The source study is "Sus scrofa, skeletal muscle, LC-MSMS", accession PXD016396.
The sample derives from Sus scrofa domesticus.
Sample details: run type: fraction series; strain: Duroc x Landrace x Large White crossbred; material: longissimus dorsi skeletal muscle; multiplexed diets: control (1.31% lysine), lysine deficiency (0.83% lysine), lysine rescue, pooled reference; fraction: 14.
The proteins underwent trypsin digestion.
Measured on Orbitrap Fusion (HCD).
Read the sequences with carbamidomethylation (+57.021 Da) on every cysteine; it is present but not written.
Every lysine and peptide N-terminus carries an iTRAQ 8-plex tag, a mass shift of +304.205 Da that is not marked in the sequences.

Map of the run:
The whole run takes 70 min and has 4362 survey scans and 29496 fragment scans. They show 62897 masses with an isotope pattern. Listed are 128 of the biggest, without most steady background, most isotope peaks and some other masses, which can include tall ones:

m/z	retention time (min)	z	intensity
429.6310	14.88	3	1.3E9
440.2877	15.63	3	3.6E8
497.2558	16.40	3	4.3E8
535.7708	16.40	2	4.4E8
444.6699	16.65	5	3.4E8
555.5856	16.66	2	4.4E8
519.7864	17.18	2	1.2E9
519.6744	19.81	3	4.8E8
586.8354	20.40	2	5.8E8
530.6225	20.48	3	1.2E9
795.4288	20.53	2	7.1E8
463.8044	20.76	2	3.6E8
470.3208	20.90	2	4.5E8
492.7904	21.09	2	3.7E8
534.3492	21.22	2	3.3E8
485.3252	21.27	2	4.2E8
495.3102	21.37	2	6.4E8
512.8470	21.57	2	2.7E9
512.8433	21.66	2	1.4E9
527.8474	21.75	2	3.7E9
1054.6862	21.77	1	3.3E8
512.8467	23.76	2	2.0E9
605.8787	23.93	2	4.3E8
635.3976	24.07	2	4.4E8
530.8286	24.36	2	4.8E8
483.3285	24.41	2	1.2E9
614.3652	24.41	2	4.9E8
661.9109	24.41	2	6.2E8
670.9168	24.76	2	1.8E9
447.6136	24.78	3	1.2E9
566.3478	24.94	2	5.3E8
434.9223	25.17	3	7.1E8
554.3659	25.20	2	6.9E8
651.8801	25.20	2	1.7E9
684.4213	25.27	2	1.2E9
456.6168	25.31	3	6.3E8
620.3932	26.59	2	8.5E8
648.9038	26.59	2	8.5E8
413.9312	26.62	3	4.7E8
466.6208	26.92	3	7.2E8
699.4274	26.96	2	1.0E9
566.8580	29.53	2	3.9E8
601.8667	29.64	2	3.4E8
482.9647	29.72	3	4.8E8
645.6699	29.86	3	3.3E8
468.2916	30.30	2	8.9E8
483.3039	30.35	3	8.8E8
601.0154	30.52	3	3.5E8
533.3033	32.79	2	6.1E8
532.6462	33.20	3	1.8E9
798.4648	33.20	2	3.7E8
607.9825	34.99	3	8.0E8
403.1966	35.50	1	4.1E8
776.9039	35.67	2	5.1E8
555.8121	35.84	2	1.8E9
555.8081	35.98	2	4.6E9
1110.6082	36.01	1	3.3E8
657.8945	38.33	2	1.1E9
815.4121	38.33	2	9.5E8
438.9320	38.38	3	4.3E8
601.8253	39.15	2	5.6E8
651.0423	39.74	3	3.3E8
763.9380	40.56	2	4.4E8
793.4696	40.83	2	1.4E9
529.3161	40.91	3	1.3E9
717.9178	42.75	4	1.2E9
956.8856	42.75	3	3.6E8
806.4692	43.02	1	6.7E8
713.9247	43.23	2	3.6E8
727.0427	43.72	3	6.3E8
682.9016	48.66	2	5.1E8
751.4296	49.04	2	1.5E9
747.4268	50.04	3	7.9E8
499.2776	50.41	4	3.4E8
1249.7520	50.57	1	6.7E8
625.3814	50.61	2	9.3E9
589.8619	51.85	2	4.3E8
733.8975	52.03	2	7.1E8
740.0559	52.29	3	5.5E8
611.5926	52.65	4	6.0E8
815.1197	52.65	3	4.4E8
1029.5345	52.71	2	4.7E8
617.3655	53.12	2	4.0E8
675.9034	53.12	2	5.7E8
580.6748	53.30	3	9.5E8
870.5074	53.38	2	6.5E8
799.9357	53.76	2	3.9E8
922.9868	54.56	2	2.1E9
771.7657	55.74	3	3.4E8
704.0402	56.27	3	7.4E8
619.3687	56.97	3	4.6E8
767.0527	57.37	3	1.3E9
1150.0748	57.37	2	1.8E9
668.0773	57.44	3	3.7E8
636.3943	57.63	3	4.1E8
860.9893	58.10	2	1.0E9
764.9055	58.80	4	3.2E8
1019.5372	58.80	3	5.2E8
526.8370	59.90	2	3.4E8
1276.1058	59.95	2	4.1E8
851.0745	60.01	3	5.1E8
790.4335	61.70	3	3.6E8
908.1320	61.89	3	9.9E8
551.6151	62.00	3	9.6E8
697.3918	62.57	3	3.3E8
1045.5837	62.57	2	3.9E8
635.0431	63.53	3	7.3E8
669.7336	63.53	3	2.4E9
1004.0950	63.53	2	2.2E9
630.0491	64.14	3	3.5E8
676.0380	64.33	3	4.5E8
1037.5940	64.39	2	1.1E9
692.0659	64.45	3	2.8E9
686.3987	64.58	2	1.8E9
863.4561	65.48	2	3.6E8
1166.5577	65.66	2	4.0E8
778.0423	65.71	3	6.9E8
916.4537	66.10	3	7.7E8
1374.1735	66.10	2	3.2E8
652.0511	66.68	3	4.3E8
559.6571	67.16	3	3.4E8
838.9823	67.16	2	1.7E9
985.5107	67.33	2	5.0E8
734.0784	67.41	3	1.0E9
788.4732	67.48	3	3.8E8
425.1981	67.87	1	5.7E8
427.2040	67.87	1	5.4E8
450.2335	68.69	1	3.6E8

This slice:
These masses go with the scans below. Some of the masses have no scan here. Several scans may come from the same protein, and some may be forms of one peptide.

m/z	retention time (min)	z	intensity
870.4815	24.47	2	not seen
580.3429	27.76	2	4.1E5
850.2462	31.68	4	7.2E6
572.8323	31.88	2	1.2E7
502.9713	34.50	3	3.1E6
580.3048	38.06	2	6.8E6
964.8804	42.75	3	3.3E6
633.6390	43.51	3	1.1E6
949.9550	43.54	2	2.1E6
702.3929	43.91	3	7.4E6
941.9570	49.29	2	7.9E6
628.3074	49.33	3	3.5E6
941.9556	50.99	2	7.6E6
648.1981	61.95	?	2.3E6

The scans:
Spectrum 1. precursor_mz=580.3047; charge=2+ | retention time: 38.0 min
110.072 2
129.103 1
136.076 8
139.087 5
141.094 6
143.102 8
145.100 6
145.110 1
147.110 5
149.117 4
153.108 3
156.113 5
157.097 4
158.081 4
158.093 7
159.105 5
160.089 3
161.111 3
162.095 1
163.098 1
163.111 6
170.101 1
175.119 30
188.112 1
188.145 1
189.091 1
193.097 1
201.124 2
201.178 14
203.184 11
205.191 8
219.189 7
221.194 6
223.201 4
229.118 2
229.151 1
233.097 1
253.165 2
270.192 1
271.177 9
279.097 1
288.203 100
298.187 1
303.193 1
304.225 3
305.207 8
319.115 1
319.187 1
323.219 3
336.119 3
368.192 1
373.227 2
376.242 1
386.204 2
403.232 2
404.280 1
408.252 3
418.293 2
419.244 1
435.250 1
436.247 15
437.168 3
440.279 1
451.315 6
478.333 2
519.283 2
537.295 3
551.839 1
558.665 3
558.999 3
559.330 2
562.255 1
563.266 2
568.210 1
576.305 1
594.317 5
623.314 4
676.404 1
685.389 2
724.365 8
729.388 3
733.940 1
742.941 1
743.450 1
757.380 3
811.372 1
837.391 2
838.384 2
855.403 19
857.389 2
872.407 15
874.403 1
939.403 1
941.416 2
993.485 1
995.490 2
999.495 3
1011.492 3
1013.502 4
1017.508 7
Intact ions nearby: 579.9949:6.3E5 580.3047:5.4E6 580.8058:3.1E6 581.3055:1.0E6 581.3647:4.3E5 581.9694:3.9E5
Rank 1: MTGYDLR 98%
Peak labels:
- 136.076: immonium Y
- 158.093: y1-NH3
- 175.119: y1
- 201.124: internal-DL-CO
- 229.118: internal-DL
- 270.192: y2-H2O
- 271.177: y2-NH3
- 279.097: internal-YD
- 288.203: y2
- 336.119: internal-GYD
- 386.204: y3-NH3
- 403.232: y3
- 408.252: a1
- 436.247: b1
- 437.168: internal-TGYD
- 519.283: b2-H2O
- 537.295: b2
- 576.305: b3-H2O
- 594.317: b3
- 623.314: y5
- 724.365: y6
- 729.388: a4
- 757.380: b4
- 872.407: b5

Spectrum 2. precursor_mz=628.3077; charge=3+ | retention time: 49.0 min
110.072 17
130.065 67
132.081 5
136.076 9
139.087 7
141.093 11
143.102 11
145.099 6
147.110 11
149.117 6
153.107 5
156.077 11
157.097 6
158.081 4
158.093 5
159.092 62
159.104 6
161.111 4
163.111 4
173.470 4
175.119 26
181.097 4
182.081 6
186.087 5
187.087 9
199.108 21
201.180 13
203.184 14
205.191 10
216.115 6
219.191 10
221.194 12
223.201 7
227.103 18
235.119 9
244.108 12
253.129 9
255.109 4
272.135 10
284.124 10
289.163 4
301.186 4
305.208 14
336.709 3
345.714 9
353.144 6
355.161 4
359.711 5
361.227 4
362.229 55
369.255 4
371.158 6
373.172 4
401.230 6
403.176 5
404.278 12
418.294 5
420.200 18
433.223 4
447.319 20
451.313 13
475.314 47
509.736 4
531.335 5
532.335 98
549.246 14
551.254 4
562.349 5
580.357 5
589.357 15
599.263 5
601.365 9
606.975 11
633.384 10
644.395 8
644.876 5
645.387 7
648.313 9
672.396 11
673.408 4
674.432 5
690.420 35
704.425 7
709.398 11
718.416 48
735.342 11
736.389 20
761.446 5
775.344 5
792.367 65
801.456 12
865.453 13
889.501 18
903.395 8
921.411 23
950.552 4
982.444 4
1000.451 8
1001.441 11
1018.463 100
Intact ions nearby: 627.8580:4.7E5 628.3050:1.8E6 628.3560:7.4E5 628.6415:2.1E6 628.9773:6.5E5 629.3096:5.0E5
Rank 1: GIGWM[Oxidation]PEGSVEMNR 99%
Peak labels:
- 158.093: y1-NH3
- 159.092: immonium W
- 175.119: y1
- 199.108: internal-PE-CO
- 216.115: internal-GW-CO
- 227.103: internal-PE
- 244.108: internal-GW
- 272.135: y2-NH3
- 284.124: internal-PEG
- 289.163: y2
- 362.229: b1
- 371.158: internal-PEGS
- 373.172: internal-EGSV
- 403.176: y3-NH3
- 420.200: y3
- 447.319: a2
- 475.314: b2
- 509.736: y9^2
- 532.335: b3
- 549.246: y4
- 599.263: internal-PEGSVE
- 606.975: parent-CH4SO^3
- 648.313: y5
- 690.420: a4
- 718.416: b4
- 735.342: y6
- 775.344: y7-NH3
- 792.367: y7
- 801.456: b5-CH4SO
- 865.453: b5
- 903.395: y8-H2O
- 921.411: y8
- 1000.451: y9-H2O
- 1001.441: y9-NH3
- 1018.463: y9

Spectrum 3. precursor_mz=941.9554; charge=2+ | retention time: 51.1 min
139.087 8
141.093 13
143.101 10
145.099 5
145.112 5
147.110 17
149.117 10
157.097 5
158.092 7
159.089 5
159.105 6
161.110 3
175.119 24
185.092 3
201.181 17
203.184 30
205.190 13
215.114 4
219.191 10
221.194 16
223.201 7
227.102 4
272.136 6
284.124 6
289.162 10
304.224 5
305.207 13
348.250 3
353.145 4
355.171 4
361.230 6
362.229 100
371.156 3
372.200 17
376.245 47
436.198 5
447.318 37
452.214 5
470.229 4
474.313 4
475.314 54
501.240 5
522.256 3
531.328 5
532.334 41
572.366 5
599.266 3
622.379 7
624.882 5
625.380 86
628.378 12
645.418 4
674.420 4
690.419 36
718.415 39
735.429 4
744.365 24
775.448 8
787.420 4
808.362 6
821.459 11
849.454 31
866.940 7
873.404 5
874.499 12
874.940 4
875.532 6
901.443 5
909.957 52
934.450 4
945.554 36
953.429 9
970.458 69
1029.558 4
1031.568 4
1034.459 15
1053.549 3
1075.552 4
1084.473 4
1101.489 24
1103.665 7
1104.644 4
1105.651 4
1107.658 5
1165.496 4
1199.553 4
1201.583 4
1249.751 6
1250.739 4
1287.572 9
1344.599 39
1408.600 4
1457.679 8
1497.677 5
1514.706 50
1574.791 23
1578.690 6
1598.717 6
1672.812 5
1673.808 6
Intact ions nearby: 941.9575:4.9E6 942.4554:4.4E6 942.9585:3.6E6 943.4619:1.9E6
The same neutral mass as scan 2, in a different charge state, but 2 min later. A modification may sit on another residue here, which would move the fragments between the two sites. Recurring here: scan 2's b1, b2, b3, b4, y1 and y2.
Rank 1: GIGWMPEGSVEM[Oxidation]NR 99%
Peak labels:
- 158.092: y1-NH3
- 159.089: immonium W
- 175.119: y1
- 272.136: y2-NH3
- 284.124: internal-PEG
- 289.162: y2
- 362.229: b1
- 371.156: internal-PEGS
- 372.200: y3-CH4SO
- 436.198: y3
- 447.318: a2
- 475.314: b2
- 501.240: y4-CH4SO
- 532.334: b3
- 599.266: internal-PEGSVE
- 690.419: a4
- 718.415: b4
- 744.365: y7-CH4SO
- 808.362: y7
- 821.459: a5
- 849.454: b5
- 873.404: y8-CH4SO
- 909.957: parent-CH4SO^2
- 970.458: y9-CH4SO
- 1034.459: y9
- 1075.552: b7
- 1165.496: y10
- 1201.583: b9-H2O
- 1287.572: y11-CH4SO
- 1344.599: y12-CH4SO
- 1408.600: y12
- 1457.679: y13-CH4SO

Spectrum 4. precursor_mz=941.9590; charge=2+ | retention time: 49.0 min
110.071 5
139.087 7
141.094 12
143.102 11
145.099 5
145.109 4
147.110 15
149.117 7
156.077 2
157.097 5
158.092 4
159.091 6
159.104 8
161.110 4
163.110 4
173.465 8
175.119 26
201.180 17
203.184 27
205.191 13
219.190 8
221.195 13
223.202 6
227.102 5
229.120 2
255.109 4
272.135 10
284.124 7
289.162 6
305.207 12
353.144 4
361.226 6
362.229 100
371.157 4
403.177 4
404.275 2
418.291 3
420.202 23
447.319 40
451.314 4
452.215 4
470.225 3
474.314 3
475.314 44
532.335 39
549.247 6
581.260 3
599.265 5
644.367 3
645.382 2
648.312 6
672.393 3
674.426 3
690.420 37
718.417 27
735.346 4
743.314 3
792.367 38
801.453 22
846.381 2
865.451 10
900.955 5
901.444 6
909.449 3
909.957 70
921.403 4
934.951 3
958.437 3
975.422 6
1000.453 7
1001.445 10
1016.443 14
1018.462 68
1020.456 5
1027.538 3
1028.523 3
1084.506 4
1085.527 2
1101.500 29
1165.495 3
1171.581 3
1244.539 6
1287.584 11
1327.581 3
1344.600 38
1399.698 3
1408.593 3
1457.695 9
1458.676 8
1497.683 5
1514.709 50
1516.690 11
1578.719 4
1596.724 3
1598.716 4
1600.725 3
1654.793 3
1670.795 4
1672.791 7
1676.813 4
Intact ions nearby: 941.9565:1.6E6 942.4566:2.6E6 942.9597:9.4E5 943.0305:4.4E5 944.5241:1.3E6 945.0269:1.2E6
Same neutral mass as scan 2, in a different charge state and at about the same time. Shared peaks include that scan's y2, y3, y4, y5, y6, y7, y8 and y9.
Rank 1: GIGWM[Oxidation]PEGSVEMNR 99%
Peak labels:
- 158.092: y1-NH3
- 159.091: immonium W
- 175.119: y1
- 227.102: internal-PE
- 229.120: internal-VE
- 272.135: y2-NH3
- 284.124: internal-PEG
- 289.162: y2
- 362.229: b1
- 371.157: internal-PEGS
- 403.177: y3-NH3
- 420.202: y3
- 447.319: a2
- 470.225: internal-PEGSV
- 475.314: b2
- 532.335: b3
- 549.247: y4
- 599.265: internal-PEGSVE
- 648.312: y5
- 690.420: a4
- 718.417: b4
- 735.346: y6
- 792.367: y7
- 801.453: b5-CH4SO
- 865.451: b5
- 909.957: parent-CH4SO^2
- 921.403: y8
- 1000.453: y9-H2O
- 1001.445: y9-NH3
- 1018.462: y9
- 1101.500: y10-CH4SO
- 1165.495: y10
- 1287.584: y11-CH4SO
- 1344.600: y12-CH4SO
- 1408.593: y12

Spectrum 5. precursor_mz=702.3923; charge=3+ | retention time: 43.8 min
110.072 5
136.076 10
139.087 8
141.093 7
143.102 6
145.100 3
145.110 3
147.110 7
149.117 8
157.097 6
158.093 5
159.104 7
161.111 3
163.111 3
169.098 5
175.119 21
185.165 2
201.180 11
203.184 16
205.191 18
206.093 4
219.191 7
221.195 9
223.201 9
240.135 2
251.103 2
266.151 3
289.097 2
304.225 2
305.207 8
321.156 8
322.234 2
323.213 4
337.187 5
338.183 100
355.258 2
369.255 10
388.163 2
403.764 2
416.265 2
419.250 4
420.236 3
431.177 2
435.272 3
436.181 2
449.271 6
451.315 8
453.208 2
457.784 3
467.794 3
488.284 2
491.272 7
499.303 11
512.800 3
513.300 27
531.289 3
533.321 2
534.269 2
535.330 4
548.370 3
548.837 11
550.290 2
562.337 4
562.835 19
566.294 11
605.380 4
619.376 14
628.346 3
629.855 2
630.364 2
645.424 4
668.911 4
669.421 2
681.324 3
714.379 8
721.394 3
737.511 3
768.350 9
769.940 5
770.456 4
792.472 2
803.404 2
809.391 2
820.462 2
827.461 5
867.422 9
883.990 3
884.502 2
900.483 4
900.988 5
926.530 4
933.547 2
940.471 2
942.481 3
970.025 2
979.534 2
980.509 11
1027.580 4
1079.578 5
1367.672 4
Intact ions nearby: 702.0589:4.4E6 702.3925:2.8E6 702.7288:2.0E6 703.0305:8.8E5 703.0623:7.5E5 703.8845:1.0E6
Rank 1: KCQVLVSDIDYR isolated at M+1 99%
Peak labels:
- 136.076: immonium Y
- 158.093: y1-NH3
- 175.119: y1
- 289.097: internal-CQ
- 321.156: y2-NH3
- 338.183: y2
- 369.255: b1^2
- 388.163: internal-CQV
- 431.177: internal-SDID
- 436.181: y3-NH3
- 449.271: b2^2
- 453.208: y3
- 513.300: b3^2
- 531.289: y9-H2O^2
- 562.835: b4^2
- 566.294: y4
- 619.376: b5^2
- 668.911: b6^2
- 681.324: y5
- 737.511: b1
- 768.350: y6
- 769.940: b8^2
- 867.422: y7
- 883.990: b10^2
- 980.509: y8
- 1079.578: y9
- 1367.672: y11

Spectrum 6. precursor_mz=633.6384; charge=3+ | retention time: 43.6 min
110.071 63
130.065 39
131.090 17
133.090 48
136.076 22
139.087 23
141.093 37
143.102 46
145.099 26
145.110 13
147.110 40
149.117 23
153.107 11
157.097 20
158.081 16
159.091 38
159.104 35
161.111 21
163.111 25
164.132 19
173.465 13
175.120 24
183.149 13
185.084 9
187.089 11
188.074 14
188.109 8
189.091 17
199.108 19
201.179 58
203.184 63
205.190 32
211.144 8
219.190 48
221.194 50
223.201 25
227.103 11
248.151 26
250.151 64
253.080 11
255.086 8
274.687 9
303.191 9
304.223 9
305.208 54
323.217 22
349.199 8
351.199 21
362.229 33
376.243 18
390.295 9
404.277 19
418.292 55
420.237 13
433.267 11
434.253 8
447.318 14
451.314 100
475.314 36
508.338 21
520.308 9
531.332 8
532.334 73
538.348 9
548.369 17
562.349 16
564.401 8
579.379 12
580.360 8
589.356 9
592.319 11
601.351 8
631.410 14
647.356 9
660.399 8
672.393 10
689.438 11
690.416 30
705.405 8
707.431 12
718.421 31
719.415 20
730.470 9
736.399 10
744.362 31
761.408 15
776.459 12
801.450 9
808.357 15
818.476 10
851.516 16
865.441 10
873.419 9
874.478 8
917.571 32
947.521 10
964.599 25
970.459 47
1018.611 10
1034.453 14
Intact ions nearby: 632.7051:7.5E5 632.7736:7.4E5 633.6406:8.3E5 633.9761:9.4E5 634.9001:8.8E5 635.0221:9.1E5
Against scan 4, the neutral mass is about 15.99 Da heavier. Recurring here: that scan's b1, b2, b3, b4, b5 and y1. Moved by the same mass: that scan's y7 to 808.357, y9 to 1034.453.
Rank 1: GIGWM[Oxidation]PEGSVEM[Oxidation]NR 90%
Peak labels:
- 159.091: immonium W
- 175.120: y1
- 305.208: tag ion
- 362.229: b1
- 447.318: a2
- 475.314: b2
- 532.334: b3
- 690.416: a4
- 718.421: b4
- 744.362: y7-CH4SO
- 801.450: b5-CH4SO
- 808.357: y7
- 865.441: b5
- 1034.453: y9

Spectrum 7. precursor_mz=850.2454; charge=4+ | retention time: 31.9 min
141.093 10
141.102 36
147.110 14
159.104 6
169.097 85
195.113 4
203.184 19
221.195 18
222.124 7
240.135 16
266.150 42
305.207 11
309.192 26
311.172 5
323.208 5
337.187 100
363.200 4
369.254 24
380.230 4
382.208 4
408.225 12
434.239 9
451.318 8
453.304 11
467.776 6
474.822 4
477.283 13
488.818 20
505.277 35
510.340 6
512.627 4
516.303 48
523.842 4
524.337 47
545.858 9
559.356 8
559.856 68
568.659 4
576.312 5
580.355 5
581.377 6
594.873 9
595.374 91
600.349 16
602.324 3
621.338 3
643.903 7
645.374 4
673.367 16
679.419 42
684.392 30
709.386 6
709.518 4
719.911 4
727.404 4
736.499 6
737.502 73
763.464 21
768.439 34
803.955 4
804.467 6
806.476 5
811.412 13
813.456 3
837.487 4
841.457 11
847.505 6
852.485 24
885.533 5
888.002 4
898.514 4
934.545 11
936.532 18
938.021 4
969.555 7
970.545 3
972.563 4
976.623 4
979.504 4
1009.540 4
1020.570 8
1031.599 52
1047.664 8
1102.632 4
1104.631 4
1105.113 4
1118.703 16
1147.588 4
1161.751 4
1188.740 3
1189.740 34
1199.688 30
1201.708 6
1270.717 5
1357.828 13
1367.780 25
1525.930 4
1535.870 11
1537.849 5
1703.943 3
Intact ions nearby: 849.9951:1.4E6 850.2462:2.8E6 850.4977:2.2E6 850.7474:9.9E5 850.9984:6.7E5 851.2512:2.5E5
Rank 1: unknown

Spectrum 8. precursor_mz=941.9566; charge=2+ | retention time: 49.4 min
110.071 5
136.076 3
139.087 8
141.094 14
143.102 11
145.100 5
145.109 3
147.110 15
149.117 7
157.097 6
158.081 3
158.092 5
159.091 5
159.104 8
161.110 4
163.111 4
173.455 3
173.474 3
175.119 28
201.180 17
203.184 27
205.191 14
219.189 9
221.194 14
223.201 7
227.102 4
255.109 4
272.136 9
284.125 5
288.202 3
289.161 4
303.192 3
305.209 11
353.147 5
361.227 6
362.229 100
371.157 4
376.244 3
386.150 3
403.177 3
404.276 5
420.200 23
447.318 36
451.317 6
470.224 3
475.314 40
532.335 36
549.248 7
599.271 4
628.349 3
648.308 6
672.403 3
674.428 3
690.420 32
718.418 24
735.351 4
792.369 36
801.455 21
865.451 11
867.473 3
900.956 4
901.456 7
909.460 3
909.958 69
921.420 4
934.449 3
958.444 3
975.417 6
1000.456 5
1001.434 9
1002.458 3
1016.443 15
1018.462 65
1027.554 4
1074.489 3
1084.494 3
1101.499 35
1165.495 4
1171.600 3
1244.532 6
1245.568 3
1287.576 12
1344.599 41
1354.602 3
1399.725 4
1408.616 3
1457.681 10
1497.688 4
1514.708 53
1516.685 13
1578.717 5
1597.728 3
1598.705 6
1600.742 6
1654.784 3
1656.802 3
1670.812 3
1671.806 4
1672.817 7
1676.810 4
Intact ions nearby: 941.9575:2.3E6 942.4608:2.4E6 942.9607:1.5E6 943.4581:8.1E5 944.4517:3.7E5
The same precursor as scan 3, but 2 min earlier. A modification may sit on another residue here, which would move the fragments between the two sites. The peaks in common include that scan's b1, b2, b3, b4, y1, y2, y10 and y12.
Rank 1: GIGWM[Oxidation]PEGSVEMNR 99%
Peak labels:
- 158.092: y1-NH3
- 159.091: immonium W
- 175.119: y1
- 227.102: internal-PE
- 272.136: y2-NH3
- 284.125: internal-PEG
- 289.161: y2
- 362.229: b1
- 371.157: internal-PEGS
- 403.177: y3-NH3
- 420.200: y3
- 447.318: a2
- 470.224: internal-PEGSV
- 475.314: b2
- 532.335: b3
- 549.248: y4
- 648.308: y5
- 690.420: a4
- 718.418: b4
- 735.351: y6
- 792.369: y7
- 801.455: b5-CH4SO
- 865.451: b5
- 909.958: parent-CH4SO^2
- 921.420: y8
- 1000.456: y9-H2O
- 1001.434: y9-NH3
- 1018.462: y9
- 1027.554: b7-CH4SO
- 1101.499: y10-CH4SO
- 1165.495: y10
- 1171.600: b9-CH4SO
- 1287.576: y11-CH4SO
- 1344.599: y12-CH4SO
- 1408.616: y12
- 1457.681: y13-CH4SO

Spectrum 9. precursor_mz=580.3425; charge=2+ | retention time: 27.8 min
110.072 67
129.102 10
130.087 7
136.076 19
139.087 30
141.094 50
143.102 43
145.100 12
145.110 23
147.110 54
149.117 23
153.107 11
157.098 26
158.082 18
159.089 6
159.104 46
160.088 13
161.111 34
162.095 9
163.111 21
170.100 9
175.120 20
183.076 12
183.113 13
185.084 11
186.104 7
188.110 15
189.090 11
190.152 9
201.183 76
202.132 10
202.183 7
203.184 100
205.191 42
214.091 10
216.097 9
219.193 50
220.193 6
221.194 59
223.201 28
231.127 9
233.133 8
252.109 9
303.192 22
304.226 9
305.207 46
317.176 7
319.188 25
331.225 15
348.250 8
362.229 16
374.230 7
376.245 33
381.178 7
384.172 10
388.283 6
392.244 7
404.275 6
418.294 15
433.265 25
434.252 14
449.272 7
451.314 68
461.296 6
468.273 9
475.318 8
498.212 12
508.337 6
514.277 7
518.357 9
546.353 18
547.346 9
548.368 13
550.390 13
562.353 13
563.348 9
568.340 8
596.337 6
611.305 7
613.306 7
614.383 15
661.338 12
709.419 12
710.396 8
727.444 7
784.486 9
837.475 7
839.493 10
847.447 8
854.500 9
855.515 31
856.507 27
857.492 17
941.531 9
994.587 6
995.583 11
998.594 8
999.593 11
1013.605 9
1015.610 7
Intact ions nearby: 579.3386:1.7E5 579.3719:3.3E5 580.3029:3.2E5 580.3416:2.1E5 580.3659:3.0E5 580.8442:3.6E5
Rank 1: unassigned

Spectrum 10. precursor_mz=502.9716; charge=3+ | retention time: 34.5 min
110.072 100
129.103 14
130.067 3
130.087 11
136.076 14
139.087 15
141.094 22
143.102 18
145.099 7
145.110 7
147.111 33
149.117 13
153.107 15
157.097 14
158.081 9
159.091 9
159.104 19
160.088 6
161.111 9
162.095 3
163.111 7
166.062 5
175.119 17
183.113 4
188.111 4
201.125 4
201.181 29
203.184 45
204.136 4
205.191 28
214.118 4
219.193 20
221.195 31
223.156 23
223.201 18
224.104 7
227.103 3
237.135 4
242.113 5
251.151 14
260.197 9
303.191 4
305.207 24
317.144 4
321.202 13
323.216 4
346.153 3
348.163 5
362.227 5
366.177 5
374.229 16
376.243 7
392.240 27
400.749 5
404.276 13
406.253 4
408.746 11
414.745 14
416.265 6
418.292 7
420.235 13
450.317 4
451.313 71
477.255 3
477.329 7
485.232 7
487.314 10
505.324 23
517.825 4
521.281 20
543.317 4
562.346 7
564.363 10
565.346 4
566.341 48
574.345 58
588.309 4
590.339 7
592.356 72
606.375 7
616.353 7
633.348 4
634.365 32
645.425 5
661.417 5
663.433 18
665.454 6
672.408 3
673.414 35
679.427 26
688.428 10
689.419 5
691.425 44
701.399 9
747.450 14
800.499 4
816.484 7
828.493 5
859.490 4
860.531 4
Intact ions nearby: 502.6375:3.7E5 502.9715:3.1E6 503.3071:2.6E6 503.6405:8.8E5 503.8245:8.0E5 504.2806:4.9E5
Rank 1: SLSVHIDK 99%
Peak labels:
- 110.072: immonium H
- 366.177: internal-HID
- 392.240: b1
- 408.746: y4^2
- 414.745: b5^2
- 451.313: y1
- 477.329: a2
- 487.314: b2-H2O
- 505.324: b2
- 564.363: a3
- 566.341: y2
- 574.345: b3-H2O
- 592.356: b3
- 661.417: y3-H2O
- 663.433: a4
- 673.414: b4-H2O
- 679.427: y3
- 691.425: b4
- 816.484: y4
- 828.493: b5

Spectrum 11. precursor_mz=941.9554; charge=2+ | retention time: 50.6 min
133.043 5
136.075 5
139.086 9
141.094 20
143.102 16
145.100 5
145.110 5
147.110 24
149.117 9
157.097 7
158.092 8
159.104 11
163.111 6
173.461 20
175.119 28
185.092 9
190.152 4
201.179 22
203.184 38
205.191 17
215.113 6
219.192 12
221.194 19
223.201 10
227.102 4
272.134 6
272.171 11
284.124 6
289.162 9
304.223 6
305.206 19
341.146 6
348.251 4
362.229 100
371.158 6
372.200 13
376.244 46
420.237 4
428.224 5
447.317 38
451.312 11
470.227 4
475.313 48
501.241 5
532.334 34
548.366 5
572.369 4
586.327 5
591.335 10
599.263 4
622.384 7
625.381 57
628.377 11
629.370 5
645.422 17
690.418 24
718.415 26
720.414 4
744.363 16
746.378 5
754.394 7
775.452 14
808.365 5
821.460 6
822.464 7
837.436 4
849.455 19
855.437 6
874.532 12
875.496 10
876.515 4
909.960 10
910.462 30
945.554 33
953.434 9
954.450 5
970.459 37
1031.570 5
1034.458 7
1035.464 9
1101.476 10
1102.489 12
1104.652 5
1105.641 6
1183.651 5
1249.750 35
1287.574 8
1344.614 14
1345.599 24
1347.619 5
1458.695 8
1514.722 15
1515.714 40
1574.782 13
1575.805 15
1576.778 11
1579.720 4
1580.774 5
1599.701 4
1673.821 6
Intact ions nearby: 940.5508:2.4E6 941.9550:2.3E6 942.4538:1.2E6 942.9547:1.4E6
The same precursor as scan 3 and at about the same time. Recurring here: scan 3's b2, b3, b4, b5, y1, y2, y7 and y9.
Rank 1: GIGWMPEGSVEM[Oxidation]NR 99%
Peak labels:
- 158.092: y1-NH3
- 175.119: y1
- 272.134: y2-NH3
- 284.124: internal-PEG
- 289.162: y2
- 362.229: b1
- 372.200: y3-CH4SO
- 447.317: a2
- 475.313: b2
- 501.241: y4-CH4SO
- 532.334: b3
- 599.263: internal-PEGSVE
- 690.418: a4
- 718.415: b4
- 744.363: y7-CH4SO
- 808.365: y7
- 821.460: a5
- 849.455: b5
- 909.960: parent-CH4SO^2
- 970.459: y9-CH4SO
- 1034.458: y9
- 1035.464: y9 M+1
- 1287.574: y11-CH4SO

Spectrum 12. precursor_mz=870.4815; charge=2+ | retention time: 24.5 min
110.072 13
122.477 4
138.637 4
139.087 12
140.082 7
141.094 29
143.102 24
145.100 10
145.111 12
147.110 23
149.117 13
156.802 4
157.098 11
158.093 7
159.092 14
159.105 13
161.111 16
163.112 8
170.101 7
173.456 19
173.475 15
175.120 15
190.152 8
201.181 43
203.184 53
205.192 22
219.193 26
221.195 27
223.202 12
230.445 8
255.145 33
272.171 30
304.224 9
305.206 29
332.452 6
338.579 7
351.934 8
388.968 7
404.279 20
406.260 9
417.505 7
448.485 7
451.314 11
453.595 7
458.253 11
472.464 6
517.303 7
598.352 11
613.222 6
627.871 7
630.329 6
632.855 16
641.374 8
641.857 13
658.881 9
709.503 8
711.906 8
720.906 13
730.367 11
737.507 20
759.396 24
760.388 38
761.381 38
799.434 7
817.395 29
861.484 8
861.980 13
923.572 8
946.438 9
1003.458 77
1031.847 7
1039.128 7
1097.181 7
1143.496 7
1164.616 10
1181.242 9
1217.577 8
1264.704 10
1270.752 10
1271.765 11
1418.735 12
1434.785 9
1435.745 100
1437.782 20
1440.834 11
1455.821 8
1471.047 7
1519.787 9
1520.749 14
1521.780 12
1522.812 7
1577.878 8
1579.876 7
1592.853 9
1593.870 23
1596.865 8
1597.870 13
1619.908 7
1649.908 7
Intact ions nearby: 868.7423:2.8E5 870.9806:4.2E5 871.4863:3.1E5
Rank 1: KGESGQSWPR 99%
Peak labels:
- 158.093: y1-NH3
- 159.092: immonium W
- 175.120: y1
- 255.145: y2-NH3
- 272.171: y2
- 458.253: y3
- 598.352: b6^2
- 632.855: b7-H2O^2
- 641.857: b7^2
- 730.367: y6
- 737.507: b1
- 817.395: y7
- 861.484: parent-H2O^2
- 861.980: parent-NH3^2
- 923.572: b3
- 946.438: y8
- 1003.458: y9
- 1264.704: b7-H2O

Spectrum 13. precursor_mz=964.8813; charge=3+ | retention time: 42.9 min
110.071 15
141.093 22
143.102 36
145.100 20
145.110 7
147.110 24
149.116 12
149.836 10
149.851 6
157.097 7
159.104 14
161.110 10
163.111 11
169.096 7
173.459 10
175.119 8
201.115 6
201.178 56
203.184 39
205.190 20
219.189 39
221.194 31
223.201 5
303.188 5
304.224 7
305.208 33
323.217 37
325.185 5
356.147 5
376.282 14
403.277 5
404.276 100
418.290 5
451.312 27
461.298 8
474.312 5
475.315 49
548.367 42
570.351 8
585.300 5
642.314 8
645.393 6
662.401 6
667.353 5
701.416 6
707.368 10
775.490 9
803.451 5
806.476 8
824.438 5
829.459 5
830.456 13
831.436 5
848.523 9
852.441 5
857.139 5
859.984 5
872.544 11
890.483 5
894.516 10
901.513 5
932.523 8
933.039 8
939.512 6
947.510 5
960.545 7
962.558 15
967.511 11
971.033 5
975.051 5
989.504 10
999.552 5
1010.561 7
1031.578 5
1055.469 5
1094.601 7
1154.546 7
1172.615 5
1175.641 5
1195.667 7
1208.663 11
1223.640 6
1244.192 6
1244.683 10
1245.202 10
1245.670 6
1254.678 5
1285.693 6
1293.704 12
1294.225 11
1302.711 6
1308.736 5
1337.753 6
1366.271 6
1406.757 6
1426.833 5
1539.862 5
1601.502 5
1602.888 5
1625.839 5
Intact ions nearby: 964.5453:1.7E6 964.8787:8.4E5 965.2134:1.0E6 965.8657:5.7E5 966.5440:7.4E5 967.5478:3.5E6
Rank 1: none found

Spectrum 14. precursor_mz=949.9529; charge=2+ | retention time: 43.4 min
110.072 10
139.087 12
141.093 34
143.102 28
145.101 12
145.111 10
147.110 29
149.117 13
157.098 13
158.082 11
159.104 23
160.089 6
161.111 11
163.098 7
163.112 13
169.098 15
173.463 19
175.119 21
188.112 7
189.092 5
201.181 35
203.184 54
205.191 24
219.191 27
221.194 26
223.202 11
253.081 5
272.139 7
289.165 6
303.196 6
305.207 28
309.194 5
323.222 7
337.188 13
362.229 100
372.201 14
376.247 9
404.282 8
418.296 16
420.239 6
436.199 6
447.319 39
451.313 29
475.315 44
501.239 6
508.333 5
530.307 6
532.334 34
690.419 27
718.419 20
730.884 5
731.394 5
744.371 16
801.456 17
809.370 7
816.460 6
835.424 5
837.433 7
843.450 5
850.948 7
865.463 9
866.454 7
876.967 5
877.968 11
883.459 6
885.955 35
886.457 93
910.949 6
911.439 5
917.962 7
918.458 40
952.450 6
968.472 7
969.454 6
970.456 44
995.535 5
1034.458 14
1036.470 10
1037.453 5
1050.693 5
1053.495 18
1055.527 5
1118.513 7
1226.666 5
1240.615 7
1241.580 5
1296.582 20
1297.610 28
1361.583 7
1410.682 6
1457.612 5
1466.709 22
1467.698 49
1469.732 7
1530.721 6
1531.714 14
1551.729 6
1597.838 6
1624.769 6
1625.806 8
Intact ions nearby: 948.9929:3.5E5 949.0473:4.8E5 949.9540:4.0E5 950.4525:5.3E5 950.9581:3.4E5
Same neutral mass as scan 6, in a different charge state and at about the same time. The peaks in common include scan 6's b1, b2, b3, b4, y1 and y9.
Rank 1: GIGWM[Oxidation]PEGSVEM[Oxidation]NR 99%
Peak labels:
- 175.119: y1
- 272.139: y2-NH3
- 289.165: y2
- 362.229: b1
- 372.201: y3-CH4SO
- 436.199: y3
- 447.319: a2
- 475.315: b2
- 501.239: y4-CH4SO
- 532.334: b3
- 718.419: b4
- 801.456: b5-CH4SO
- 865.463: b5
- 917.962: parent-CH4SO^2
- 970.456: y9-CH4SO
- 1034.458: y9

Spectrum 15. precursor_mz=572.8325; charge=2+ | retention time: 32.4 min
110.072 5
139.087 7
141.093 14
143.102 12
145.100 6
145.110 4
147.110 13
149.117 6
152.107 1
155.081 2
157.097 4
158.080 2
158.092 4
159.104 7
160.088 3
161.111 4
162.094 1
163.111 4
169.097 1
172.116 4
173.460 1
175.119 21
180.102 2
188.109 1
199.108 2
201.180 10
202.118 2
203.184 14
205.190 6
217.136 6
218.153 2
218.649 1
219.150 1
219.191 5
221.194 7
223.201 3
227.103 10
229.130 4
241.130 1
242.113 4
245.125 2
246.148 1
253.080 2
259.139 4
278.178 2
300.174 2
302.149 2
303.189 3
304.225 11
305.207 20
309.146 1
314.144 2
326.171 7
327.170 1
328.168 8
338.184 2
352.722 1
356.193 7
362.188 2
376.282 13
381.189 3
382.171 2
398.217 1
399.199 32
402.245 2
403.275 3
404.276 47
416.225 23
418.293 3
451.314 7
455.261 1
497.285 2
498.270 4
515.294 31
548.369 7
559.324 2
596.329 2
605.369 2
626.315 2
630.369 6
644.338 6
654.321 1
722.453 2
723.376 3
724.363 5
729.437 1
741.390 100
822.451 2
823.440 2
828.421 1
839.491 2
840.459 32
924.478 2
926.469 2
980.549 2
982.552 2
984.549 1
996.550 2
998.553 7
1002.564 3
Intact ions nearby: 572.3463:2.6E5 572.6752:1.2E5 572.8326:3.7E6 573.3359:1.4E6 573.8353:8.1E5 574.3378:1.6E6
Rank 1: VPEVPGSR 95%
Peak labels:
- 155.081: internal-PG
- 158.092: y1-NH3
- 175.119: y1
- 199.108: internal-PE-CO
- 227.103: internal-PE
- 242.113: internal-PGS
- 245.125: y2-NH3
- 302.149: y3-NH3
- 326.171: internal-PEV
- 398.217: y4-H2O
- 399.199: y4-NH3
- 416.225: y4
- 497.285: y5-H2O
- 498.270: y5-NH3
- 515.294: y5
- 644.338: y6
- 723.376: y7-H2O
- 724.363: y7-NH3
- 741.390: y7

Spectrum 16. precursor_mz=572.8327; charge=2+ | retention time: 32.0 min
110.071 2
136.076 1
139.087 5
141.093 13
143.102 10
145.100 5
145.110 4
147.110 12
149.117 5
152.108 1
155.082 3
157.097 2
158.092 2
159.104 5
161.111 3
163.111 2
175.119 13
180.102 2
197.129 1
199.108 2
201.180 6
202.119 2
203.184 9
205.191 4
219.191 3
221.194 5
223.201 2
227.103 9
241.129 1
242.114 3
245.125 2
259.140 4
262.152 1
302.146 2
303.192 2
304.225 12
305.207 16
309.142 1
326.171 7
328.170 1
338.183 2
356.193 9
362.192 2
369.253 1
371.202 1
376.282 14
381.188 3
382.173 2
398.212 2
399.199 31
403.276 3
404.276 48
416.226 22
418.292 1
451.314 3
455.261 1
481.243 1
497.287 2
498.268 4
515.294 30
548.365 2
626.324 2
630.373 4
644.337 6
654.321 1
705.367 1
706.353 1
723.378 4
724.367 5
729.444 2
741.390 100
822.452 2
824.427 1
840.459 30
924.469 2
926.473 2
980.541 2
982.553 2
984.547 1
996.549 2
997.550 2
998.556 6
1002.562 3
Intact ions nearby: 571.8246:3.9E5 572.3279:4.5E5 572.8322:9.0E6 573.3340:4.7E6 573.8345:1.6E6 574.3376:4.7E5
The same precursor as scan 15 and at about the same time. The peaks in common include that scan's y1, y4, y5, y6 and y7.
Rank 1: VPEVPGSR 95%
Peak labels:
- 155.082: internal-PG
- 158.092: y1-NH3
- 175.119: y1
- 197.129: internal-VP
- 199.108: internal-PE-CO
- 227.103: internal-PE
- 242.114: internal-PGS
- 245.125: y2-NH3
- 262.152: y2
- 302.146: y3-NH3
- 326.171: internal-PEV
- 362.192: y7-H2O^2
- 371.202: y7^2
- 376.282: a1
- 398.212: y4-H2O
- 399.199: y4-NH3
- 416.226: y4
- 497.287: y5-H2O
- 498.268: y5-NH3
- 515.294: y5
- 626.324: y6-H2O
- 630.373: b3
- 644.337: y6
- 723.378: y7-H2O
- 724.367: y7-NH3
- 729.444: b4
- 741.390: y7

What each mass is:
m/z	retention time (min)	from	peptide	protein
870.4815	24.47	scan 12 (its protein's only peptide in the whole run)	KGESGQSWPR	Prostaglandin E synthase 3 (A0A4X1W7V8) (rests on one peptide)
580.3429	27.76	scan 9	unknown	-
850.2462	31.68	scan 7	unknown	-
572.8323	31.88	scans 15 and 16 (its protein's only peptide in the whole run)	VPEVPGSR	Junctional sarcoplasmic reticulum protein 1 (A0A8D0IZW3) (rests on one peptide)
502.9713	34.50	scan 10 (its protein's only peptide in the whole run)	SLSVHIDK	SNTA1 (rests on one peptide)
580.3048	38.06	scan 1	MTGYDLR	a variant or close relative of SH3 domain-containing protein (A0A8D1MNM1)
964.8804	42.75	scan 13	unknown	-
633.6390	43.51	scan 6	GIGWM[Oxidation]PEGSVEM[Oxidation]NR	a variant or close relative of SH3 domain-containing protein (A0A8D1MNM1)
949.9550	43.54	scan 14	GIGWM[Oxidation]PEGSVEM[Oxidation]NR	a variant or close relative of SH3 domain-containing protein (A0A8D1MNM1)
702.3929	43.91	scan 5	KCQVLVSDIDYR isolated at M+1	a variant or close relative of SH3 domain-containing protein (A0A8D1MNM1)
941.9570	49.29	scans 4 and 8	GIGWM[Oxidation]PEGSVEMNR	a variant or close relative of SH3 domain-containing protein (A0A8D1MNM1)
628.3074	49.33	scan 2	GIGWM[Oxidation]PEGSVEMNR	a variant or close relative of SH3 domain-containing protein (A0A8D1MNM1)
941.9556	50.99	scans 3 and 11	GIGWMPEGSVEM[Oxidation]NR	a variant or close relative of SH3 domain-containing protein (A0A8D1MNM1)
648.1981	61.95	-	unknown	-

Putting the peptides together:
- Scans 1, 2, 3, 4, 5, 6, 8, 11 and 14: 3 peptides of SH3 domain-containing protein (A0A8D1MNM1) or of its close relatives.